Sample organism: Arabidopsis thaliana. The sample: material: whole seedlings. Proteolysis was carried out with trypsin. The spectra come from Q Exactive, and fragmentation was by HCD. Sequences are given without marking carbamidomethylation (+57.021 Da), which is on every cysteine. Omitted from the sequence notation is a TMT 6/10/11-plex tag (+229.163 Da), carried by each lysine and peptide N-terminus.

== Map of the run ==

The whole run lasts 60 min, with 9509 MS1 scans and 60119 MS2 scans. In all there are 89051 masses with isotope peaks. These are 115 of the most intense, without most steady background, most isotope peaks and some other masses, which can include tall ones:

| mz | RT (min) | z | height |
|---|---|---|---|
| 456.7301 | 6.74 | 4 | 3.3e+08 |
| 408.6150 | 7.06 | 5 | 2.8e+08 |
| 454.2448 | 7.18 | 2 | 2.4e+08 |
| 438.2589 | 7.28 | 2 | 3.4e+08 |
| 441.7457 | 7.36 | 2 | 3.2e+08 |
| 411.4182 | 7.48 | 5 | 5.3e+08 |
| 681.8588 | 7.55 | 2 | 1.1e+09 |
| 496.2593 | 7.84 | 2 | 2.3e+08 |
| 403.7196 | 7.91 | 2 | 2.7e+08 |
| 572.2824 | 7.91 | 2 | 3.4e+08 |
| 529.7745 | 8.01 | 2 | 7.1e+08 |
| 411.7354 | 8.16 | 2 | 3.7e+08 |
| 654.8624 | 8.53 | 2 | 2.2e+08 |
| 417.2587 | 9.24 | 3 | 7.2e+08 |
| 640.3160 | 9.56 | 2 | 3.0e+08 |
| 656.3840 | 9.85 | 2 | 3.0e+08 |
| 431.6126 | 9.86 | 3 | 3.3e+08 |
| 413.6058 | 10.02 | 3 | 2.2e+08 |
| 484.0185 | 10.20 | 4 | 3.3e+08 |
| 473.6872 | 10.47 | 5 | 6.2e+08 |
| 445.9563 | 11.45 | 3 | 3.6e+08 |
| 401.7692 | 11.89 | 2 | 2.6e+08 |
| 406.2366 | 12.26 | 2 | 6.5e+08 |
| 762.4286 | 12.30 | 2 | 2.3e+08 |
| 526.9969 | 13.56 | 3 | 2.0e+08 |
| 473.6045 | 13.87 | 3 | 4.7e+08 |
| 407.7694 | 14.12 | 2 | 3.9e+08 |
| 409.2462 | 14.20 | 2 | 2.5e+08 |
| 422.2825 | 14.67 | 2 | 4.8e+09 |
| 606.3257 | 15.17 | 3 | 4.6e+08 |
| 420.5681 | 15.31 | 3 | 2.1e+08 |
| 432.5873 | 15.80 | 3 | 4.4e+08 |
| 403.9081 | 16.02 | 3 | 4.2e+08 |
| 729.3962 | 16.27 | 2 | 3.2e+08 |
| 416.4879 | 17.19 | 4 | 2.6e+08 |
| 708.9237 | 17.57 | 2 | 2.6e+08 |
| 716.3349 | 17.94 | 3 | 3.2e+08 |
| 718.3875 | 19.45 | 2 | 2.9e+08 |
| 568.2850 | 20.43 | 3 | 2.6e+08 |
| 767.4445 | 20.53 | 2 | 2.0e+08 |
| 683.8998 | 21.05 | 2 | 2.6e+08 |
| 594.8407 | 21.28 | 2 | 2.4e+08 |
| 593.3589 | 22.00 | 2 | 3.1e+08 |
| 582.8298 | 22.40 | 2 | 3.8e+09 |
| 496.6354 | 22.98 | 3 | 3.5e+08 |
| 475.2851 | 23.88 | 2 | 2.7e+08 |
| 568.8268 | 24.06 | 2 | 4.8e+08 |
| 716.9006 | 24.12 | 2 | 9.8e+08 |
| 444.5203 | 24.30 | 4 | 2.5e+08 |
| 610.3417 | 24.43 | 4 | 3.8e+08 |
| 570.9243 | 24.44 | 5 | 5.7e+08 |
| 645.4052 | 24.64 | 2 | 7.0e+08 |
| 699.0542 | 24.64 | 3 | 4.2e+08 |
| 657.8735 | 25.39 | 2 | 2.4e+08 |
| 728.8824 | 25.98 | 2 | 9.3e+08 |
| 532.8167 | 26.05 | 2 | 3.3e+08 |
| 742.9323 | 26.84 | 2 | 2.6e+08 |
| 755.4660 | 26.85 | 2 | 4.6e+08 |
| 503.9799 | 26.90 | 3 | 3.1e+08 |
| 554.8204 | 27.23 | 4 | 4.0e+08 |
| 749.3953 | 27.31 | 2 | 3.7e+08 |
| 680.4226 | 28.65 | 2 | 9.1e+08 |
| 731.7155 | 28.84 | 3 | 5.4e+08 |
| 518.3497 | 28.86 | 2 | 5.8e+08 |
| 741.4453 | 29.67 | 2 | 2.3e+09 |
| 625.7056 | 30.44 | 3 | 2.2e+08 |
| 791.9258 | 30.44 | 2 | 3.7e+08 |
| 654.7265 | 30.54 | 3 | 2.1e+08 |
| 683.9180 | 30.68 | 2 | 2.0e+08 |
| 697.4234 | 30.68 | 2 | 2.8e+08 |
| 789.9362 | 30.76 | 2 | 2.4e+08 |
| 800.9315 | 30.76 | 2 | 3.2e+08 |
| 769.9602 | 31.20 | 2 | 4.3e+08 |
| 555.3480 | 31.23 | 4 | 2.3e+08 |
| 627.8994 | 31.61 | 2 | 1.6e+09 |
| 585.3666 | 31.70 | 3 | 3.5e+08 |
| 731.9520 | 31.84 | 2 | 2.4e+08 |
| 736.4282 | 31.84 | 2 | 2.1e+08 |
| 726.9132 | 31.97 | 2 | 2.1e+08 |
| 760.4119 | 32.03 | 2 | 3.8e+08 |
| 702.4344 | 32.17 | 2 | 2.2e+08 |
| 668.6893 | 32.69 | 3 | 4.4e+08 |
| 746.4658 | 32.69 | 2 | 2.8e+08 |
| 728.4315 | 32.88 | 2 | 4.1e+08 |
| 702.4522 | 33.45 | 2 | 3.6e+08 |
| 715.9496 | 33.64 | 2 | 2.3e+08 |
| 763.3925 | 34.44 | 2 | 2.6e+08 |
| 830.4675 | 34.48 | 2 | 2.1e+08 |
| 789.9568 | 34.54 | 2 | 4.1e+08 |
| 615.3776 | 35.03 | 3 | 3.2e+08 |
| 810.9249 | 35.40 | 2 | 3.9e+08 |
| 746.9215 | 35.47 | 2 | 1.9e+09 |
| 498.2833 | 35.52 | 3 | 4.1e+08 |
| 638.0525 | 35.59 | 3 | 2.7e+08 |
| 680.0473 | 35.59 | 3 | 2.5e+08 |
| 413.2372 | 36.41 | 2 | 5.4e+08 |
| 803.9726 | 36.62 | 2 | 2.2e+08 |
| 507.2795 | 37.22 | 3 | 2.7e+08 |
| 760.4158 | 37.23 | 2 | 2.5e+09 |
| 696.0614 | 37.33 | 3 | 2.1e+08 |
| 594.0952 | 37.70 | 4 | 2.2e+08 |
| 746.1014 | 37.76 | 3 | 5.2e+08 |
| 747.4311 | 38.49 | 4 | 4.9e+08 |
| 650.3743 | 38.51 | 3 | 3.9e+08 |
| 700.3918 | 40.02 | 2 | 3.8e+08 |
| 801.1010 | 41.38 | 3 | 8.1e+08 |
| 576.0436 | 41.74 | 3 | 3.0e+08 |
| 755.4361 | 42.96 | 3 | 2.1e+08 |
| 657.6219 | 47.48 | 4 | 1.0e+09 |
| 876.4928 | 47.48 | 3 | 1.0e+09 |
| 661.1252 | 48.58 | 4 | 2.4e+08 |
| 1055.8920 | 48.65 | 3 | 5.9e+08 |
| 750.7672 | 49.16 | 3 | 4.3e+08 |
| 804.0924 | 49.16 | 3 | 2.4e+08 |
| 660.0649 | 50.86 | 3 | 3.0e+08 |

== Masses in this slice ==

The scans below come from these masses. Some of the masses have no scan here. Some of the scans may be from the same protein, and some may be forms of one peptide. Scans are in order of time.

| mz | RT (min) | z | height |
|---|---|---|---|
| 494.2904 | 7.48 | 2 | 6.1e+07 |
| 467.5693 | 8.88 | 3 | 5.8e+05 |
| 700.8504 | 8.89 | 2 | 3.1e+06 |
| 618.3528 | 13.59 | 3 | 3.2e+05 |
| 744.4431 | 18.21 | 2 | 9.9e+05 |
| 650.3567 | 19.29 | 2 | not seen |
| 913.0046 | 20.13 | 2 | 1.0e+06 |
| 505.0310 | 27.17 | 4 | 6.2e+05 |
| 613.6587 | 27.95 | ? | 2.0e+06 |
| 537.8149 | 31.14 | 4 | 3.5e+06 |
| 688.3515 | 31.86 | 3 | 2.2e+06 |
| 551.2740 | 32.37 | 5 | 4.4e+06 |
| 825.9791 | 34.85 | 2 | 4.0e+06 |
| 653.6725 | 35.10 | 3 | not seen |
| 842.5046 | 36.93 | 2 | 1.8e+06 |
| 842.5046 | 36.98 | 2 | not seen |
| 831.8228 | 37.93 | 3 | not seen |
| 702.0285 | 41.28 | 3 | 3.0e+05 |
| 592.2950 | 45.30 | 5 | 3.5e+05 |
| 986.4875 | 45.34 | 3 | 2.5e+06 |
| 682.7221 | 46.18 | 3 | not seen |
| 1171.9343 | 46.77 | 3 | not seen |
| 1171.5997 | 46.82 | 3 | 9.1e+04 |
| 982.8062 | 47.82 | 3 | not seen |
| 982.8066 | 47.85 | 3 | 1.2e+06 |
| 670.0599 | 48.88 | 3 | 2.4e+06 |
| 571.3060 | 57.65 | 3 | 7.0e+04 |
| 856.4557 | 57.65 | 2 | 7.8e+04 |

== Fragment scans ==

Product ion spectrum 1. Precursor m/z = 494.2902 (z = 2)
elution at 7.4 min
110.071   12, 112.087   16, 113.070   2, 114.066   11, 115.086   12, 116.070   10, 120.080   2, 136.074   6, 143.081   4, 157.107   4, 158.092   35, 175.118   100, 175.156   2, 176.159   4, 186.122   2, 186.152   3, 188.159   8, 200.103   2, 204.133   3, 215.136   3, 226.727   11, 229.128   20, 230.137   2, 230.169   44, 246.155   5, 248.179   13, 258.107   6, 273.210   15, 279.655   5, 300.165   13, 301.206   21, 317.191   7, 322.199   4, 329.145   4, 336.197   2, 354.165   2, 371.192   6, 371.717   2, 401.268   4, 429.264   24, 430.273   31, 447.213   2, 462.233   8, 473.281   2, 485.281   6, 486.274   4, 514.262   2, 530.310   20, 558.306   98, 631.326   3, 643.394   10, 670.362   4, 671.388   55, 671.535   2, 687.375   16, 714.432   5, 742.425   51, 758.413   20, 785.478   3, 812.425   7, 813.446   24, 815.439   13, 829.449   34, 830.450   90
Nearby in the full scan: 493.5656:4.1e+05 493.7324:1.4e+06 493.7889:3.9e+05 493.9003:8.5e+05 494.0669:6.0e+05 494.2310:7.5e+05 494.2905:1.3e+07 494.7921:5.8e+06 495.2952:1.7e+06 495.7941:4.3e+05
Ion assignments: 175.118 (y1) | 246.155 (y2) | 317.191 (y3) | 430.273 (y4) | 687.375 (y6) | 301.206 (b1) | 429.264 (b2) | 558.306 (b3) | 671.388 (b4) | 742.425 (b5) | 157.107 (y1-H2O) | 158.092 (y1-NH3) | 229.128 (y2-NH3) | 300.165 (y3-NH3) | 273.210 (a1) | 401.268 (a2) | 530.310 (a3) | 643.394 (a4) | 714.432 (a5) | 485.281 (precursor-H2O++) | 115.086 (AA-CO internal) | 143.081 (AA internal) | 258.107 (QE internal) | 371.192 (QEI internal) | 112.087 (immonium R-NH3) | 230.169 (cleaved tag)
Best match: AQEIAAR 99%
Source protein: Methylcrotonoyl-CoA carboxylase beta chain, mitochondrial (MCCB, Q9LDD8)

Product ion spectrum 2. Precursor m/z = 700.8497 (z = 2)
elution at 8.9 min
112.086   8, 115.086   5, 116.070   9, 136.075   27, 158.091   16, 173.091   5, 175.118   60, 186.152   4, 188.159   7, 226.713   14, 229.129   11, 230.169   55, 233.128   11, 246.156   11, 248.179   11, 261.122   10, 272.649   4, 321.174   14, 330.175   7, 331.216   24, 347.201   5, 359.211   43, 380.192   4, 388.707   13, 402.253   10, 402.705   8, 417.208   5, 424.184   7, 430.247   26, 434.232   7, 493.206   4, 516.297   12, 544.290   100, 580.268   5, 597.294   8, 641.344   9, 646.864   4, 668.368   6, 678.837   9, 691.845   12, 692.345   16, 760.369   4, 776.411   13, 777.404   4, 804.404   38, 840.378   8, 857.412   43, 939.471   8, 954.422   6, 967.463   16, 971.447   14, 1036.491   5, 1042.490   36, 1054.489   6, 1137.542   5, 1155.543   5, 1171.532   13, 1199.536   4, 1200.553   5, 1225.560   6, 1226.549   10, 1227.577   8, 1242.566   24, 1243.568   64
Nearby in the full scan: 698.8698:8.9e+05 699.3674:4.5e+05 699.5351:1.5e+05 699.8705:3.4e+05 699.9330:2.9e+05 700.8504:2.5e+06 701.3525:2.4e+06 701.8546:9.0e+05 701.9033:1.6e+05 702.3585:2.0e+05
Ion assignments: 175.118 (y1) | 246.156 (y2) | 347.201 (y3) | 434.232 (y4) | 597.294 (y5) | 760.369 (y6) | 857.412 (y7) | 971.447 (y8) | 1042.490 (y9) | 359.211 (b1) | 430.247 (b2) | 544.290 (b3) | 641.344 (b4) | 804.404 (b5) | 967.463 (b6) | 1054.489 (b7) | 1155.543 (b8) | 158.091 (y1-NH3) | 229.129 (y2-NH3) | 330.175 (y3-NH3) | 417.208 (y4-NH3) | 580.268 (y5-NH3) | 840.378 (y7-NH3) | 954.422 (y8-NH3) | 1036.491 (b7-H2O) | 1137.542 (b8-H2O) | 331.216 (a1) | 402.253 (a2) | 516.297 (a3) | 776.411 (a5) | 939.471 (a6) | 691.845 (precursor-H2O++) | 692.345 (precursor-NH3++) | 173.091 (TA internal) | 233.128 (PY-CO internal) | 261.122 (PY internal) | 424.184 (PYY internal) | 112.086 (immonium R-NH3) | 136.075 (immonium Y) | 230.169 (cleaved tag) | 777.404 (a5 M+1)
Best match: EANPYYSTAR 99%
Source protein: Methylcrotonoyl-CoA carboxylase beta chain, mitochondrial (MCCB, Q9LDD8)

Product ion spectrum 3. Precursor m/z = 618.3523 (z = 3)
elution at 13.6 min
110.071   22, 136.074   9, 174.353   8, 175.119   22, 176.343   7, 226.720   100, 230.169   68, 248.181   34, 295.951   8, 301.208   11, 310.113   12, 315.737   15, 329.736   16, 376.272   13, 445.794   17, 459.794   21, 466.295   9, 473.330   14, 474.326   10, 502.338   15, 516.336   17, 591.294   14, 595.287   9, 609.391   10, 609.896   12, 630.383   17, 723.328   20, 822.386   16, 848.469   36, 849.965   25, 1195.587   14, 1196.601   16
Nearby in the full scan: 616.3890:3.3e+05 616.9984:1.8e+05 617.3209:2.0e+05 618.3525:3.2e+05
Ion assignments: 175.119 (y1) | 723.328 (y7) | 822.386 (y8) | 1195.587 (y11) | 301.208 (b1) | 329.736 (b2++) | 459.794 (b4++) | 516.336 (b5++) | 630.383 (b7++) | 136.074 (immonium Y) | 230.169 (cleaved tag) | 1196.601 (y11 M+1)
Best match: AKPYLVESTSGSR 99%
Source protein: Prohibitin-6, mitochondrial (PHB6, Q9SIL6)

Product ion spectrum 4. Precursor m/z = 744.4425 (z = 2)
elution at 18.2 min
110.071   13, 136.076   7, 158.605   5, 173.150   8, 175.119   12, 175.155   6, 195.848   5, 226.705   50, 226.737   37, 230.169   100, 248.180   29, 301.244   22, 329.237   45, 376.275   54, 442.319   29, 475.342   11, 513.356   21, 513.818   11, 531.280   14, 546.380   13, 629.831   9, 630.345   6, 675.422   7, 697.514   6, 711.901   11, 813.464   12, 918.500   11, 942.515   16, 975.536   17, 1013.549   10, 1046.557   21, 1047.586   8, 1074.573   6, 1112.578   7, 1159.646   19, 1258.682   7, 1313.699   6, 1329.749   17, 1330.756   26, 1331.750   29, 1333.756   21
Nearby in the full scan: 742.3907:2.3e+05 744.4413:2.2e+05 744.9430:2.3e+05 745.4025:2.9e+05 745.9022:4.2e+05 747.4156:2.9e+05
Ion assignments: 376.275 (y1) | 475.342 (y2) | 546.380 (y3) | 675.422 (y4) | 918.500 (y7) | 975.536 (y8) | 1046.557 (y9) | 1159.646 (y10) | 329.237 (b1) | 442.319 (b2) | 513.356 (b3) | 813.464 (b7) | 942.515 (b8) | 1013.549 (b9) | 301.244 (a1) | 230.169 (cleaved tag)
Best match: VLAGGGEEAVK 99%
Source protein: Methylcrotonoyl-CoA carboxylase beta chain, mitochondrial (MCCB, Q9LDD8)

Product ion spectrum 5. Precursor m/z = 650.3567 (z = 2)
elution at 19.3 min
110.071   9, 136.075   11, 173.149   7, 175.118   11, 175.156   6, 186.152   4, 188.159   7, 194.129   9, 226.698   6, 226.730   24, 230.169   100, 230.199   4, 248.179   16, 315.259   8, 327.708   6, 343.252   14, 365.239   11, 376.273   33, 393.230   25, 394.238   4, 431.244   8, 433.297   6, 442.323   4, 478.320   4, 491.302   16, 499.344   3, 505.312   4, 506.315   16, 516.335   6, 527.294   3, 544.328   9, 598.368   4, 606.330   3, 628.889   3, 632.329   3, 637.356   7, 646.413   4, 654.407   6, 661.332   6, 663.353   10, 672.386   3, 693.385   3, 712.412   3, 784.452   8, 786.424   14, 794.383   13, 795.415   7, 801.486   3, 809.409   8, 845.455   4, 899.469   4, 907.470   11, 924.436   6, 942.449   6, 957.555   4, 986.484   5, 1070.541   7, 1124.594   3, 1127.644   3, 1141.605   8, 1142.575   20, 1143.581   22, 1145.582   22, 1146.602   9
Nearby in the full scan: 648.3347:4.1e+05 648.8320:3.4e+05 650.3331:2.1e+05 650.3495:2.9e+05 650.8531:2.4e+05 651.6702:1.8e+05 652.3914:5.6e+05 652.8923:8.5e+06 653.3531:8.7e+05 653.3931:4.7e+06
Ion assignments: 376.273 (y1) | 491.302 (y2) | 606.330 (y3) | 663.353 (y4) | 794.383 (y5) | 907.470 (y6) | 393.230 (b1) | 506.315 (b2) | 637.356 (b3) | 809.409 (b5) | 924.436 (b6) | 365.239 (a1) | 478.320 (a2) | 136.075 (immonium Y) | 230.169 (cleaved tag) | 394.238 (b1 M+1)
Best match: YLMGDDK 90%
Source protein: hypothetical protein (AT9943_LOCUS7035, A0A7G2E9Y2)

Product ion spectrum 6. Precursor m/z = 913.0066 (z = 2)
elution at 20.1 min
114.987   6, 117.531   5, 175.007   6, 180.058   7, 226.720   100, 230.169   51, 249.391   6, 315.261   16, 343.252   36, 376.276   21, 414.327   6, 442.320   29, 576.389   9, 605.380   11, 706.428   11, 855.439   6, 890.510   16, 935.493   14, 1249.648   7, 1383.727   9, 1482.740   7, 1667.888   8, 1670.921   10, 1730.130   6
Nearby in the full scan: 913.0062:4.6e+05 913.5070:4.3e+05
Ion assignments: 376.276 (y1) | 576.389 (y3) | 890.510 (y6) | 1482.740 (y11) | 343.252 (b1) | 442.320 (b2) | 605.380 (b3) | 706.428 (b4) | 935.493 (b6) | 1249.648 (b9) | 315.261 (a1) | 414.327 (a2) | 230.169 (cleaved tag)
Best match: LVYTNDQGETVK 99%
Source protein: Ferredoxin--NADP reductase, leaf isozyme 2, chloroplastic (LFNR2, Q8W493)

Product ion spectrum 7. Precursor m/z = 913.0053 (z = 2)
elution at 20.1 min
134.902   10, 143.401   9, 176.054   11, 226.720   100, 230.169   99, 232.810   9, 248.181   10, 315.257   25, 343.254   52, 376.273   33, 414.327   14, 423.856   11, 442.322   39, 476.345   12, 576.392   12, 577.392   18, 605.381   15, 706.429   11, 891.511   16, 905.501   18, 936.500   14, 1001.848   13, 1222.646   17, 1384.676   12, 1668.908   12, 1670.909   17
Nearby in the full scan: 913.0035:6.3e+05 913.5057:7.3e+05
Same precursor as scan 6 and at about the same time. The peaks in common include scan 6's b1, b2, b3, b4, y1 and y3.
Ion assignments: 376.273 (y1) | 576.392 (y3) | 343.254 (b1) | 442.322 (b2) | 605.381 (b3) | 706.429 (b4) | 315.257 (a1) | 414.327 (a2) | 577.392 (a3) | 230.169 (cleaved tag)
Best match: LVYTNDQGETVK 99%
Source protein: Ferredoxin--NADP reductase, leaf isozyme 2, chloroplastic (LFNR2, Q8W493)

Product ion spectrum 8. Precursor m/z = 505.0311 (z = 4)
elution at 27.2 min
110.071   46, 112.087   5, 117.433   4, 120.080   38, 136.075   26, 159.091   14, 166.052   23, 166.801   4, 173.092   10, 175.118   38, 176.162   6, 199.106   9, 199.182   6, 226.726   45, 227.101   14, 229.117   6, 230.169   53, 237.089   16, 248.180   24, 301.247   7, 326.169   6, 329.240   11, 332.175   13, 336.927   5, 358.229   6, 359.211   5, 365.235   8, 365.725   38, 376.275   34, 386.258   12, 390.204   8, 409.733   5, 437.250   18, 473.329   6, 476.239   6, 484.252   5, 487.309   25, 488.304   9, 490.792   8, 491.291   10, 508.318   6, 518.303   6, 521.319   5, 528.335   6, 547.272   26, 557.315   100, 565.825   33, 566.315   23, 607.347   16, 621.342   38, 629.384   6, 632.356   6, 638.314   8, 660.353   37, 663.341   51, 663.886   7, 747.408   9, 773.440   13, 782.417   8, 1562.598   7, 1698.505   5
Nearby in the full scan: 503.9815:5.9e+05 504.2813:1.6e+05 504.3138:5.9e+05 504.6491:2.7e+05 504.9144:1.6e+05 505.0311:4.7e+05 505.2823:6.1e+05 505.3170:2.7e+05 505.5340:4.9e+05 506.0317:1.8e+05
Ion assignments: 175.118 (y1) | 437.250 (y3) | 663.341 (y5) | 332.175 (y5++) | 329.240 (b1) | 557.315 (b8++) | 621.342 (b9++) | 490.792 (b7-H2O++) | 491.291 (b7-NH3++) | 782.417 (b12-NH3++) | 301.247 (a1) | 326.169 (PEV internal) | 112.087 (immonium R-NH3) | 136.075 (immonium Y) | 230.169 (cleaved tag)
Best match: VLTRPMADQLPEVYR 90%
Source protein: Prohibitin-6, mitochondrial (PHB6, Q9SIL6)

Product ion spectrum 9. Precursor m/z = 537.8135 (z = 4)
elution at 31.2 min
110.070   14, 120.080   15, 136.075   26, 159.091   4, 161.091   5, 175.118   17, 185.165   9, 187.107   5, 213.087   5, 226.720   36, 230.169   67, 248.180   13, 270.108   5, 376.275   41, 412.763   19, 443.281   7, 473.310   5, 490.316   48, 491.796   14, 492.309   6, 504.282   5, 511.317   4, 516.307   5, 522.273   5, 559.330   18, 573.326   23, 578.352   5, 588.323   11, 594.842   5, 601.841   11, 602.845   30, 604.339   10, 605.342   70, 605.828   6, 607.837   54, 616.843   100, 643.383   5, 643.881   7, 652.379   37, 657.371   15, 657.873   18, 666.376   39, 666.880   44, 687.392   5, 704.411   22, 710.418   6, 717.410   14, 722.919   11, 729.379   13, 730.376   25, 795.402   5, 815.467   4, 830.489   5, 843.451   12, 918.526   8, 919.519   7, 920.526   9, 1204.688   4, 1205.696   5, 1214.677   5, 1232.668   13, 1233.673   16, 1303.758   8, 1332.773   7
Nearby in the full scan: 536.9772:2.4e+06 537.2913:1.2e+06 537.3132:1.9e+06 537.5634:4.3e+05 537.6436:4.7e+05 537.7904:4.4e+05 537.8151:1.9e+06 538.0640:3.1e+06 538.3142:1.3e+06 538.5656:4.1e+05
Ion assignments: 376.275 (y1) | 490.316 (y2) | 605.342 (y3) | 704.411 (y4) | 412.763 (b5++) | 491.796 (b7++) | 573.326 (b8++) | 1232.668 (b9) | 616.843 (b9++) | 666.376 (b10++) | 722.919 (b11++) | 1214.677 (b9-H2O) | 607.837 (b9-H2O++) | 657.371 (b10-H2O++) | 1204.688 (a9) | 187.107 (SV internal) | 213.087 (PD internal) | 136.075 (immonium Y) | 230.169 (cleaved tag) | 657.873 (b10-H2O++ M+1) | 666.880 (b10++ M+1) | 1205.696 (a9 M+1) | 1233.673 (b9 M+1)
Best match: ILRPDASYSVLVDNK 99%
Source protein: Calreticulin-3 (CRT3, O04153)

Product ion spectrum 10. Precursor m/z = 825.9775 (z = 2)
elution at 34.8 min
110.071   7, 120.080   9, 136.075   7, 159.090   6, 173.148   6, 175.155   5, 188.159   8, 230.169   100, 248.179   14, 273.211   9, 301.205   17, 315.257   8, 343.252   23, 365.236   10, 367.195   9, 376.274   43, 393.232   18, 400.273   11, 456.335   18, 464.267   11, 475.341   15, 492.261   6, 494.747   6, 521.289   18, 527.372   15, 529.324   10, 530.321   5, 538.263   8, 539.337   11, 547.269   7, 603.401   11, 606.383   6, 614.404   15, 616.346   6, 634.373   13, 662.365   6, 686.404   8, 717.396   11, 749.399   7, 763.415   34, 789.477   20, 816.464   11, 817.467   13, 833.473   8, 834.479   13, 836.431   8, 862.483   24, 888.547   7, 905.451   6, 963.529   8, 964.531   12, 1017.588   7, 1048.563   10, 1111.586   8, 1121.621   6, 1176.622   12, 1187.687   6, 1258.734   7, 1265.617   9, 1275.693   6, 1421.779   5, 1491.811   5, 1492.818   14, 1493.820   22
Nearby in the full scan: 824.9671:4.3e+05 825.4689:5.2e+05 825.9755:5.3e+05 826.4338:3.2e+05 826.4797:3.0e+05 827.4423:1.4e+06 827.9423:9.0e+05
Ion assignments: 376.274 (y1) | 475.341 (y2) | 603.401 (y3) | 789.477 (y4) | 888.547 (y5) | 1017.588 (y6) | 1187.687 (y8) | 1258.734 (y9) | 393.232 (b1) | 464.267 (b2) | 521.289 (b3) | 634.373 (b4) | 763.415 (b5) | 862.483 (b6) | 1048.563 (b7) | 1176.622 (b8) | 1275.693 (b9) | 365.236 (a1) | 606.383 (a4) | 834.479 (a6) | 817.467 (precursor-NH3++) | 136.075 (immonium Y) | 159.090 (immonium W) | 230.169 (cleaved tag)
Best match: YAGIEVWQVK 99%
Source protein: Calreticulin-3 (CRT3, O04153)

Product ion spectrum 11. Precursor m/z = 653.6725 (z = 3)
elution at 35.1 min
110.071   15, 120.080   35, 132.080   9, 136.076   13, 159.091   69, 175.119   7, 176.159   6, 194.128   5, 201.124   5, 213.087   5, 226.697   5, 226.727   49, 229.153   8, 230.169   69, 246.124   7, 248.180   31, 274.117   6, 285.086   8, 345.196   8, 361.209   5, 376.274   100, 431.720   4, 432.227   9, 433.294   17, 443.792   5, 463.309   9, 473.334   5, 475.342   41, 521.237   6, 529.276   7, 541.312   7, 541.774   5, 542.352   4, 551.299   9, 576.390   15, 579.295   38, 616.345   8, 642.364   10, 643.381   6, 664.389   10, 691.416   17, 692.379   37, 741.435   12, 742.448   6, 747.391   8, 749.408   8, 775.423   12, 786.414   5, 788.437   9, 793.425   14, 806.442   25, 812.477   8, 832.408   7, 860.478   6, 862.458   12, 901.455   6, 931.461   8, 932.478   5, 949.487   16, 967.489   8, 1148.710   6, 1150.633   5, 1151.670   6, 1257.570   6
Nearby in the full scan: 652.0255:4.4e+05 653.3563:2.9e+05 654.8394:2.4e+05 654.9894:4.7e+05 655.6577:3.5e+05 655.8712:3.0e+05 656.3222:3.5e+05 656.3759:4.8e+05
Ion assignments: 376.274 (y1) | 475.342 (y2) | 576.390 (y3) | 691.416 (y4) | 806.442 (y5) | 345.196 (b1) | 432.227 (b2) | 579.295 (b3) | 692.379 (b4) | 793.425 (b5) | 967.489 (b7) | 788.437 (y5-H2O) | 775.423 (b5-H2O) | 949.487 (b7-H2O) | 551.299 (a3) | 664.389 (a4) | 201.124 (TV internal) | 246.124 (SW-CO internal) | 274.117 (SW internal) | 120.080 (immonium F) | 159.091 (immonium W) | 230.169 (cleaved tag)
Best match: DSFLTSSWDDTVK 99%
Source protein: Peroxisome biogenesis protein 7 (PEX7, Q9XF57)

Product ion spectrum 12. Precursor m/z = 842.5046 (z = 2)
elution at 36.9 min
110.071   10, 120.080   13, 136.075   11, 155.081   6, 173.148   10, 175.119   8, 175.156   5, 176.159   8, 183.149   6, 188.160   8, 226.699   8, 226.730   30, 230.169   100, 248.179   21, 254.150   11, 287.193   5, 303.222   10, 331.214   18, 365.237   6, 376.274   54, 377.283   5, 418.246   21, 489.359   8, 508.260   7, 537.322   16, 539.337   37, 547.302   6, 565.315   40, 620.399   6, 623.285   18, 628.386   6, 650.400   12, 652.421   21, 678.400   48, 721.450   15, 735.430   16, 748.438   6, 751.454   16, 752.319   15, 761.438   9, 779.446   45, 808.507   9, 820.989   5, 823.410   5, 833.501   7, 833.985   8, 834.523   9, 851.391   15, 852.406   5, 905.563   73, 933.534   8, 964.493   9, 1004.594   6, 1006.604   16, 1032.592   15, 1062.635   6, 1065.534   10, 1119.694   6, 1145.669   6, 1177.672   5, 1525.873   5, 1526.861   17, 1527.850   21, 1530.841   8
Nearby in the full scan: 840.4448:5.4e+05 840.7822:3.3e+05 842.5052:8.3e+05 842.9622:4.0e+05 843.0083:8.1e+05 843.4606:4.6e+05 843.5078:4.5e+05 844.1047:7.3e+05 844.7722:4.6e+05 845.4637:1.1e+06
Ion assignments: 376.274 (y1) | 539.337 (y2) | 652.421 (y3) | 808.507 (y5) | 905.563 (y6) | 1006.604 (y7) | 1119.694 (y8) | 331.214 (b1) | 418.246 (b2) | 565.315 (b3) | 678.400 (b4) | 779.446 (b5) | 1032.592 (b8) | 1145.669 (b9) | 547.302 (b3-H2O) | 761.438 (b5-H2O) | 303.222 (a1) | 537.322 (a3) | 650.400 (a4) | 751.454 (a5) | 1004.594 (a8) | 833.501 (precursor-H2O++) | 833.985 (precursor-NH3++) | 155.081 (PG internal) | 254.150 (PGV internal) | 120.080 (immonium F) | 136.075 (immonium Y) | 230.169 (cleaved tag) | 377.283 (y1 M+1)
Best match: TSFLTPGVIYK 99%
Source protein: Prolyl endopeptidase (AXX17_At1g70590, A0A178WB94)

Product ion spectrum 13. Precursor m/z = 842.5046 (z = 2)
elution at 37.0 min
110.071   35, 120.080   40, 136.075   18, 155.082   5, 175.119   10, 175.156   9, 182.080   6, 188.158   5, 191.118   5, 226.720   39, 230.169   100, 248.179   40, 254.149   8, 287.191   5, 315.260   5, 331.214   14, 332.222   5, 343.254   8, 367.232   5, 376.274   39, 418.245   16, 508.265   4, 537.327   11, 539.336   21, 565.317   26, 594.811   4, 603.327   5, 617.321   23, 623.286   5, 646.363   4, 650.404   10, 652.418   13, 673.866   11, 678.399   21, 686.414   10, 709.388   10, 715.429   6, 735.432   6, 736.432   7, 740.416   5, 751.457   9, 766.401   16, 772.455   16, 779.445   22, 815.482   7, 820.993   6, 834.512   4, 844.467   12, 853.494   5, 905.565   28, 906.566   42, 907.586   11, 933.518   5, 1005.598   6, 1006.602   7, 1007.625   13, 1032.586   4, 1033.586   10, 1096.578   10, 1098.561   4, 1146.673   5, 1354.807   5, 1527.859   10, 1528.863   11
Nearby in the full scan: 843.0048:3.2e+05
Same precursor as scan 12 and at about the same time. The peaks in common include that scan's b4, b5, b8, y1, y2, y3, y6 and y7.
Ion assignments: 376.274 (y1) | 539.336 (y2) | 652.418 (y3) | 905.565 (y6) | 1006.602 (y7) | 331.214 (b1) | 418.245 (b2) | 565.317 (b3) | 678.399 (b4) | 779.445 (b5) | 933.518 (b7) | 1032.586 (b8) | 650.404 (a4) | 751.457 (a5) | 254.149 (PGV internal) | 367.232 (PGVI internal) | 120.080 (immonium F) | 136.075 (immonium Y) | 230.169 (cleaved tag) | 332.222 (b1 M+1)
Best match: TSFLTPGVIYK 99%
Source protein: Prolyl endopeptidase (AXX17_At1g70590, A0A178WB94)

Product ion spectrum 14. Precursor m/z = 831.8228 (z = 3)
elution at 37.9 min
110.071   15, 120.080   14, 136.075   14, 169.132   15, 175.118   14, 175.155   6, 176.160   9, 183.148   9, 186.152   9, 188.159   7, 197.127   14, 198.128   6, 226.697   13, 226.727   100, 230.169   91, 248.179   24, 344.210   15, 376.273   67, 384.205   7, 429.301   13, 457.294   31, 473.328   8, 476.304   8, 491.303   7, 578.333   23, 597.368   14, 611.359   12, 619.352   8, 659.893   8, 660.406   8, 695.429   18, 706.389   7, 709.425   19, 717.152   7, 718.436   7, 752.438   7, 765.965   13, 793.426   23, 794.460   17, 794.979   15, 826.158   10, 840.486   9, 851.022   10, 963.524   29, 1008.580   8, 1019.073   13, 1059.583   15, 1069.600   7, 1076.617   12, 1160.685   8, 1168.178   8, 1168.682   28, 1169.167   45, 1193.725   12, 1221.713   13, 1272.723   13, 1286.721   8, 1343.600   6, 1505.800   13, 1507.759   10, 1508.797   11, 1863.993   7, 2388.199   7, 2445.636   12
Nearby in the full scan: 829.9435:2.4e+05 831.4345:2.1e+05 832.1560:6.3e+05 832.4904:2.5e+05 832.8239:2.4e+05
Ion assignments: 376.273 (y1) | 491.303 (y2) | 578.333 (y3) | 706.389 (y4) | 793.426 (y5) | 963.524 (y7) | 1076.617 (y8) | 1272.723 (y10) | 1019.073 (y17++) | 344.210 (b2) | 457.294 (b3) | 1221.713 (b10) | 611.359 (b10++) | 659.893 (b11++) | 709.425 (b12++) | 765.965 (b13++) | 794.460 (b14++) | 851.022 (b15++) | 1059.583 (b19++) | 840.486 (b6-NH3) | 1008.580 (b8-NH3) | 429.301 (a3) | 1193.725 (a10) | 826.158 (precursor-NH3+++) | 120.080 (immonium F) | 230.169 (cleaved tag) | 660.406 (b11++ M+1)
Best match: GGIPFRPAPVPVLGLSQSDK 99%
Source protein: Peroxisome biogenesis protein 5 (PEX5, Q9FMA3)

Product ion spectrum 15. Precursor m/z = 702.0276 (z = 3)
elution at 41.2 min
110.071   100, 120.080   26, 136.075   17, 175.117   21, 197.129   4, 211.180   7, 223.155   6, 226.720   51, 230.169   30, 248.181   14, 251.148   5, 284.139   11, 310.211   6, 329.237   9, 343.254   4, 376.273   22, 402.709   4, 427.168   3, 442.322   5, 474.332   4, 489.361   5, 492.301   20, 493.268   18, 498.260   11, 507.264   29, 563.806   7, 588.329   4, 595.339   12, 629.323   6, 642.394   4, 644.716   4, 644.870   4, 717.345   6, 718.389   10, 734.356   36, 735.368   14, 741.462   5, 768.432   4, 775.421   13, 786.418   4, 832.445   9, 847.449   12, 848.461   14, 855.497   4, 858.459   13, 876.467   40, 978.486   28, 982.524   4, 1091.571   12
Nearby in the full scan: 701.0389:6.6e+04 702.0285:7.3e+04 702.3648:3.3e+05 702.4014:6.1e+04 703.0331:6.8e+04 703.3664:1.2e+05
Ion assignments: 175.117 (y1) | 734.356 (y5) | 847.449 (y6) | 978.486 (y7) | 1091.571 (y8) | 329.237 (b1) | 492.301 (b2) | 718.389 (b4) | 775.421 (b5) | 876.467 (b6) | 507.264 (b7++) | 563.806 (b8++) | 629.323 (b9++) | 717.345 (y5-NH3) | 858.459 (b6-H2O) | 498.260 (b7-H2O++) | 848.461 (a6) | 223.155 (HL-CO internal) | 251.148 (HL internal) | 284.139 (PW internal) | 110.071 (immonium H) | 120.080 (immonium F) | 136.075 (immonium Y) | 230.169 (cleaved tag) | 735.368 (y5 M+1)
Best match: VYPEGTHLMIPWFER 90%
Source protein: Prohibitin-6, mitochondrial (PHB6, Q9SIL6) (or a close relative)

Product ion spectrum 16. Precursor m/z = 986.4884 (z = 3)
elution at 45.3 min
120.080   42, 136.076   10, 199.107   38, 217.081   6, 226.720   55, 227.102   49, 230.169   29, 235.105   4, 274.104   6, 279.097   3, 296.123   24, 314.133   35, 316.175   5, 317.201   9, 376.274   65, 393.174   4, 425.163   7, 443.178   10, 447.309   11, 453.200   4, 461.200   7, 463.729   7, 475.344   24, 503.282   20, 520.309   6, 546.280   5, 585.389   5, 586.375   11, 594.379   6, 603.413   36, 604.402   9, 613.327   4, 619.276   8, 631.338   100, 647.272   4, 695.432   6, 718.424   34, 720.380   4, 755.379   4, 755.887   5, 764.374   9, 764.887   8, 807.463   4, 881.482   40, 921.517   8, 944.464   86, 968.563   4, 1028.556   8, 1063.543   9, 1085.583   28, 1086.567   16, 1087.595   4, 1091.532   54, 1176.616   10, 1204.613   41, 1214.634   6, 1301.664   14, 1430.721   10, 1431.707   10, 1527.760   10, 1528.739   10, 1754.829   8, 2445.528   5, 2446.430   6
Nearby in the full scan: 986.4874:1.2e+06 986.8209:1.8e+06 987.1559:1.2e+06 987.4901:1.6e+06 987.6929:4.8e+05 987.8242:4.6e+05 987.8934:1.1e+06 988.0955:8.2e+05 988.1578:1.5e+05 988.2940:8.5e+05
Ion assignments: 376.274 (y1) | 475.344 (y2) | 718.424 (y4) | 881.482 (y5) | 1028.556 (y6) | 1085.583 (y7) | 1214.634 (y8) | 764.374 (y11++) | 317.201 (b1) | 503.282 (b2) | 631.338 (b3) | 944.464 (b6) | 1091.532 (b7) | 1204.613 (b8) | 1301.664 (b9) | 1430.721 (b10) | 1527.760 (b11) | 585.389 (y3-H2O) | 586.375 (y3-NH3) | 755.379 (y11-H2O++) | 613.327 (b3-H2O) | 1063.543 (a7) | 1176.616 (a8) | 199.107 (PT internal) | 217.081 (TD internal) | 227.102 (PE internal) | 274.104 (SEG internal) | 279.097 (YD internal) | 296.123 (PTD-H2O internal) | 314.133 (PTD internal) | 443.178 (EPES internal) | 453.200 (PEPE internal) | 461.200 (PTDF internal) | 647.272 (PESEGF internal) | 120.080 (immonium F) | 136.076 (immonium Y) | 230.169 (cleaved tag) | 755.887 (y11-H2O++ M+1) | 764.887 (y11++ M+1) | 1431.707 (b10 M+1) | 1528.739 (b11 M+1)
Best match: SWQPTDFLPEPESEGFYDQVK 99%
Source protein: Stearoyl-[acyl-carrier-protein] 9-desaturase 5, chloroplastic (S-ACP-DES5, Q9M879) (or a close relative)

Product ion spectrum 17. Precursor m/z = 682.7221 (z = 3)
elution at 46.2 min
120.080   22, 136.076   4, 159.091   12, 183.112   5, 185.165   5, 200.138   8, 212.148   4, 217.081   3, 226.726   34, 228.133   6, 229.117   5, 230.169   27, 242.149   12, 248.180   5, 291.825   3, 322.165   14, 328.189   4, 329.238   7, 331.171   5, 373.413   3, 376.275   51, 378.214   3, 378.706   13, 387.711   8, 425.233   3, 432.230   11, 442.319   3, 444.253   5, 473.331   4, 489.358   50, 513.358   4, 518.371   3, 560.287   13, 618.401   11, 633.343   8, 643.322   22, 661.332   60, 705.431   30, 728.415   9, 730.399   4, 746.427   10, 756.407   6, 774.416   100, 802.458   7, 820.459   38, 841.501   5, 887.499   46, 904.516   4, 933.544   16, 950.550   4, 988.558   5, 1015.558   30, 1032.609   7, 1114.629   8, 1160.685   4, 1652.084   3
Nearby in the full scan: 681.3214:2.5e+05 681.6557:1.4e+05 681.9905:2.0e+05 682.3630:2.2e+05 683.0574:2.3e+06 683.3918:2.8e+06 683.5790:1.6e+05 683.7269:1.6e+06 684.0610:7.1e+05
Ion assignments: none
Best match: no confident match
Several fragments fit a peptide of similar m/z: SDQTLIQVIDSEIK, charge 3, m/z 683.06; its peaks: 376.275 (y1) | 432.230 (b2) | 489.358 (y2) | 560.287 (b3) | 618.401 (y3) | 661.332 (b4) | 705.431 (y4) | 774.416 (b5) | 820.459 (y5) | 887.499 (b6) | 933.544 (y6) | 1015.558 (b7) | 1032.609 (y7) | 1114.629 (b8) | 1160.685 (y8)

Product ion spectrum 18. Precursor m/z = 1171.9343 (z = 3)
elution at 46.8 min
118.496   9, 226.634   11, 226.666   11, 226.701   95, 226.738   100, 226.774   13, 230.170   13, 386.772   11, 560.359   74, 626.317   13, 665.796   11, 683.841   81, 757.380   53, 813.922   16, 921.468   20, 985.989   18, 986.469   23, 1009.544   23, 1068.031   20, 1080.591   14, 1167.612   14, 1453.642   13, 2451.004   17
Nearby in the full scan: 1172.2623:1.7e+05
Ion assignments: 560.359 (y3) | 1009.544 (y7) | 1080.591 (y8) | 1167.612 (y9) | 683.841 (b7++) | 757.380 (b8++) | 813.922 (b9++) | 921.468 (b12++) | 985.989 (b13++) | 230.170 (cleaved tag)
Best match: KQNCFDDFISGAEYLVSAGYTQPSK selected as M+1 90%
Source protein: Prolyl endopeptidase (AXX17_At1g70590, A0A178WB94)

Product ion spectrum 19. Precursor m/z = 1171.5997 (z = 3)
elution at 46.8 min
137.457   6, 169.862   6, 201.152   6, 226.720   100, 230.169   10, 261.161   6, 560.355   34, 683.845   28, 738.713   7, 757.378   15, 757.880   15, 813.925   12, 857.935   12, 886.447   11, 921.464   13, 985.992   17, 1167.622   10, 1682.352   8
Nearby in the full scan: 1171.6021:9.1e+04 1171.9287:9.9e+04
Ion assignments: 560.355 (y3) | 1167.622 (y9) | 683.845 (b7++) | 757.378 (b8++) | 813.925 (b9++) | 921.464 (b12++) | 985.992 (b13++) | 261.161 (FI internal) | 230.169 (cleaved tag) | 757.880 (b8++ M+1)
Best match: KQNCFDDFISGAEYLVSAGYTQPSK 90%
Source protein: Prolyl endopeptidase (AXX17_At1g70590, A0A178WB94)

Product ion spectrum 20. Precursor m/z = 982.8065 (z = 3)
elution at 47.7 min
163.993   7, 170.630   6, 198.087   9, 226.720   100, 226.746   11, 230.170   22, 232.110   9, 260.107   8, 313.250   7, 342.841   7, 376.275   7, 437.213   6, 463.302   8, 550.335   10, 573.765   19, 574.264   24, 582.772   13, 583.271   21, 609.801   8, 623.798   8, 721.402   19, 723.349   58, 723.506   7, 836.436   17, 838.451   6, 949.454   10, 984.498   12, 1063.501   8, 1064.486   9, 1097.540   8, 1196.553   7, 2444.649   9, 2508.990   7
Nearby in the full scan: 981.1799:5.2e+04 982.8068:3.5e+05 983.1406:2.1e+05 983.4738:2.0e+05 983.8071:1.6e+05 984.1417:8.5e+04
Ion assignments: 376.275 (y1) | 463.302 (y2) | 550.335 (y3) | 721.402 (y5) | 836.436 (y6) | 1097.540 (y8) | 723.349 (b5) | 949.454 (b7) | 1063.501 (b8) | 230.170 (cleaved tag)
Best match: GSFSDPENTVVCVLDNFDGNSSK 90%
Source protein: Rhodanese domain-containing protein (AXX17_At3g27390, A0A178VBB9)

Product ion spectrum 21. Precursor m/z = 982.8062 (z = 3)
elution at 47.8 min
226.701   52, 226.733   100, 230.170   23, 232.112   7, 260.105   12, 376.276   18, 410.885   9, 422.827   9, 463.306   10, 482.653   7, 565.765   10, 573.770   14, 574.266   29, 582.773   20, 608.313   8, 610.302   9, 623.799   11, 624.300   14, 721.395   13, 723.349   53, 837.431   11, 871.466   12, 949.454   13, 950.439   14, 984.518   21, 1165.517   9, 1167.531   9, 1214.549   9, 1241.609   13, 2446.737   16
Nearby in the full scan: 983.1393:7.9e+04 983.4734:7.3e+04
Same precursor as scan 20 and at about the same time. The peaks in common include that scan's b5, b7, y1, y2 and y5.
Ion assignments: 376.276 (y1) | 463.306 (y2) | 721.395 (y5) | 608.313 (b4) | 723.349 (b5) | 949.454 (b7) | 230.170 (cleaved tag)
Best match: GSFSDPENTVVCVLDNFDGNSSK 90%
Source protein: Rhodanese domain-containing protein (AXX17_At3g27390, A0A178VBB9)

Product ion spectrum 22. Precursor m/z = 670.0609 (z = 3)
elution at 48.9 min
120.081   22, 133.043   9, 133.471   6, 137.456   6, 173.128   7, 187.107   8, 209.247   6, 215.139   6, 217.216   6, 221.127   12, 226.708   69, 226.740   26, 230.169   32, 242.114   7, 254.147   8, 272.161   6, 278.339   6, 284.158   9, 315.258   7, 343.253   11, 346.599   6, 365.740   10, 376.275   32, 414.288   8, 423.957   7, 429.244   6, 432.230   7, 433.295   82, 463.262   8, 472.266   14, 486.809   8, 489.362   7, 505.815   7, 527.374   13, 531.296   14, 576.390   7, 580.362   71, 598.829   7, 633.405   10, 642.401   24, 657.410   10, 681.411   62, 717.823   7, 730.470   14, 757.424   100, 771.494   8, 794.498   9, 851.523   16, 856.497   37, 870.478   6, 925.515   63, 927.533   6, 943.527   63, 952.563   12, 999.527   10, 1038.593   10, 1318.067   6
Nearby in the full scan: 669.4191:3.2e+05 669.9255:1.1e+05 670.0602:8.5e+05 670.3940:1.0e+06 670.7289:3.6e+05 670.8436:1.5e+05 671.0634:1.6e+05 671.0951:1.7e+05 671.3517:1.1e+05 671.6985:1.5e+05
Ion assignments: 376.275 (y1) | 433.295 (y2) | 580.362 (y3) | 681.411 (y4) | 794.498 (y5) | 851.523 (y6) | 952.563 (y7) | 343.253 (b1) | 414.288 (b2) | 527.374 (b3) | 642.401 (b4) | 757.424 (b5) | 856.497 (b6) | 943.527 (b7) | 925.515 (b7-H2O) | 1038.593 (b8-H2O) | 315.258 (a1) | 187.107 (VS internal) | 215.139 (IT internal) | 254.147 (ITG-H2O internal) | 272.161 (ITG internal) | 120.081 (immonium F) | 230.169 (cleaved tag)
Best match: IALDDVSITGLTFGK 99%
Source protein: Prohibitin-6, mitochondrial (PHB6, Q9SIL6)

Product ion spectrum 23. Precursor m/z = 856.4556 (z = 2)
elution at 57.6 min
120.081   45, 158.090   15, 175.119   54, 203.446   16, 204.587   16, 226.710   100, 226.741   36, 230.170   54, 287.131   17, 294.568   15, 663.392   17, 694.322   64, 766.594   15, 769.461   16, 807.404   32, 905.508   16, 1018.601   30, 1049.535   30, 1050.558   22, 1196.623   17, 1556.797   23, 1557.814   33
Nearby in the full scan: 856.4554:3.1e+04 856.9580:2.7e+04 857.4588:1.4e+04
Ion assignments: 175.119 (y1) | 663.392 (y5) | 905.508 (y7) | 1018.601 (y8) | 694.322 (b4) | 807.404 (b5) | 1049.535 (b7) | 1196.623 (b8) | 158.090 (y1-NH3) | 287.131 (y2-NH3) | 120.081 (immonium F) | 230.170 (cleaved tag)
Best match: DYADILEFLVER 90%
Source protein: Stearoyl-[acyl-carrier-protein] 9-desaturase 5, chloroplastic (S-ACP-DES5, Q9M879)

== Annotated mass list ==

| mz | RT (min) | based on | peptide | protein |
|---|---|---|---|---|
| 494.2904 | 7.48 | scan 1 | AQEIAAR | MCCB |
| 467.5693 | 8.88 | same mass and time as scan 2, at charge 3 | EANPYYSTAR | MCCB |
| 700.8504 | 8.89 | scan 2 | EANPYYSTAR | MCCB |
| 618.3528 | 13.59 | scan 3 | AKPYLVESTSGSR | PHB6 |
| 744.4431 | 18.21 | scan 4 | VLAGGGEEAVK | MCCB |
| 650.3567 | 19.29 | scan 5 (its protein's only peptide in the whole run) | YLMGDDK | hypothetical protein (A0A7G2E9Y2) (rests on one peptide) |
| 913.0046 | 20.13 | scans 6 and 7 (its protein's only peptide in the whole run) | LVYTNDQGETVK | LFNR2 (rests on one peptide) |
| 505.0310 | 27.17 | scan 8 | VLTRPMADQLPEVYR | PHB6 |
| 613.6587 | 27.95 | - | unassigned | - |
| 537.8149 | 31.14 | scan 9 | ILRPDASYSVLVDNK | CRT3 |
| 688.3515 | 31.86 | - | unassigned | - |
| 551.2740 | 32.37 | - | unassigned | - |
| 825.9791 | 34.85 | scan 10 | YAGIEVWQVK | CRT3 |
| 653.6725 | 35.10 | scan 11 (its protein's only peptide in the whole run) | DSFLTSSWDDTVK | PEX7 (rests on one peptide) |
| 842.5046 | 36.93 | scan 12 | TSFLTPGVIYK | Prolyl endopeptidase (A0A178WB94) |
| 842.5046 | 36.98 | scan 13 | TSFLTPGVIYK | Prolyl endopeptidase (A0A178WB94) |
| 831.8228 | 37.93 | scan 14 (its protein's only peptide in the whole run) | GGIPFRPAPVPVLGLSQSDK | PEX5 (rests on one peptide) |
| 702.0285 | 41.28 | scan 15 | VYPEGTHLMIPWFER | PHB6 (or a close relative) |
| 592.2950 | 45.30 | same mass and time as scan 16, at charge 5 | SWQPTDFLPEPESEGFYDQVK | S-ACP-DES5 (or a close relative) |
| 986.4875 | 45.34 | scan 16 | SWQPTDFLPEPESEGFYDQVK | S-ACP-DES5 (or a close relative) |
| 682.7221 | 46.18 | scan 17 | unassigned | - |
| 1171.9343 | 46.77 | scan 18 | KQNCFDDFISGAEYLVSAGYTQPSK selected as M+1 | Prolyl endopeptidase (A0A178WB94) |
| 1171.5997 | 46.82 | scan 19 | KQNCFDDFISGAEYLVSAGYTQPSK | Prolyl endopeptidase (A0A178WB94) |
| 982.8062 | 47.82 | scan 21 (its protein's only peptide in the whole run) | GSFSDPENTVVCVLDNFDGNSSK | Rhodanese domain-containing protein (A0A178VBB9) (rests on one peptide) |
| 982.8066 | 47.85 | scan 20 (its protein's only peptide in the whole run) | GSFSDPENTVVCVLDNFDGNSSK | Rhodanese domain-containing protein (A0A178VBB9) (rests on one peptide) |
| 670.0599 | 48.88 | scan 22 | IALDDVSITGLTFGK | PHB6 |
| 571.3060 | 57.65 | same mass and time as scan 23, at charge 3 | DYADILEFLVER | S-ACP-DES5 |
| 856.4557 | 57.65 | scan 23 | DYADILEFLVER | S-ACP-DES5 |

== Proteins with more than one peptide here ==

- Scans 1, 2 and 4: 3 peptides of Methylcrotonoyl-CoA carboxylase beta chain, mitochondrial (MCCB, Q9LDD8). These scans cover residues 82-92, 174-180 and 540-549 of its 587 residues.
- Scans 3, 8, 15 and 22: 4 peptides of Prohibitin-6, mitochondrial (PHB6, Q9SIL6). These scans cover residues 56-70, 78-90, 101-115 and 170-184 of its 286 residues. 1 of the peptides could also come from a close relative.
- Scans 9 and 10: 2 peptides of Calreticulin-3 (CRT3, O04153). These scans cover residues 184-198 and 323-332 of its 424 residues.
- Scans 12, 13, 18 and 19: 2 peptides of Prolyl endopeptidase (AXX17_At1g70590, A0A178WB94). These scans cover residues 477-487 and 601-625 of its 795 residues.
- Scans 16 and 23: 2 peptides of Stearoyl-[acyl-carrier-protein] 9-desaturase 5, chloroplastic (S-ACP-DES5, Q9M879). These scans cover residues 93-113 and 328-339 of its 396 residues. 1 of the peptides could also come from a close relative.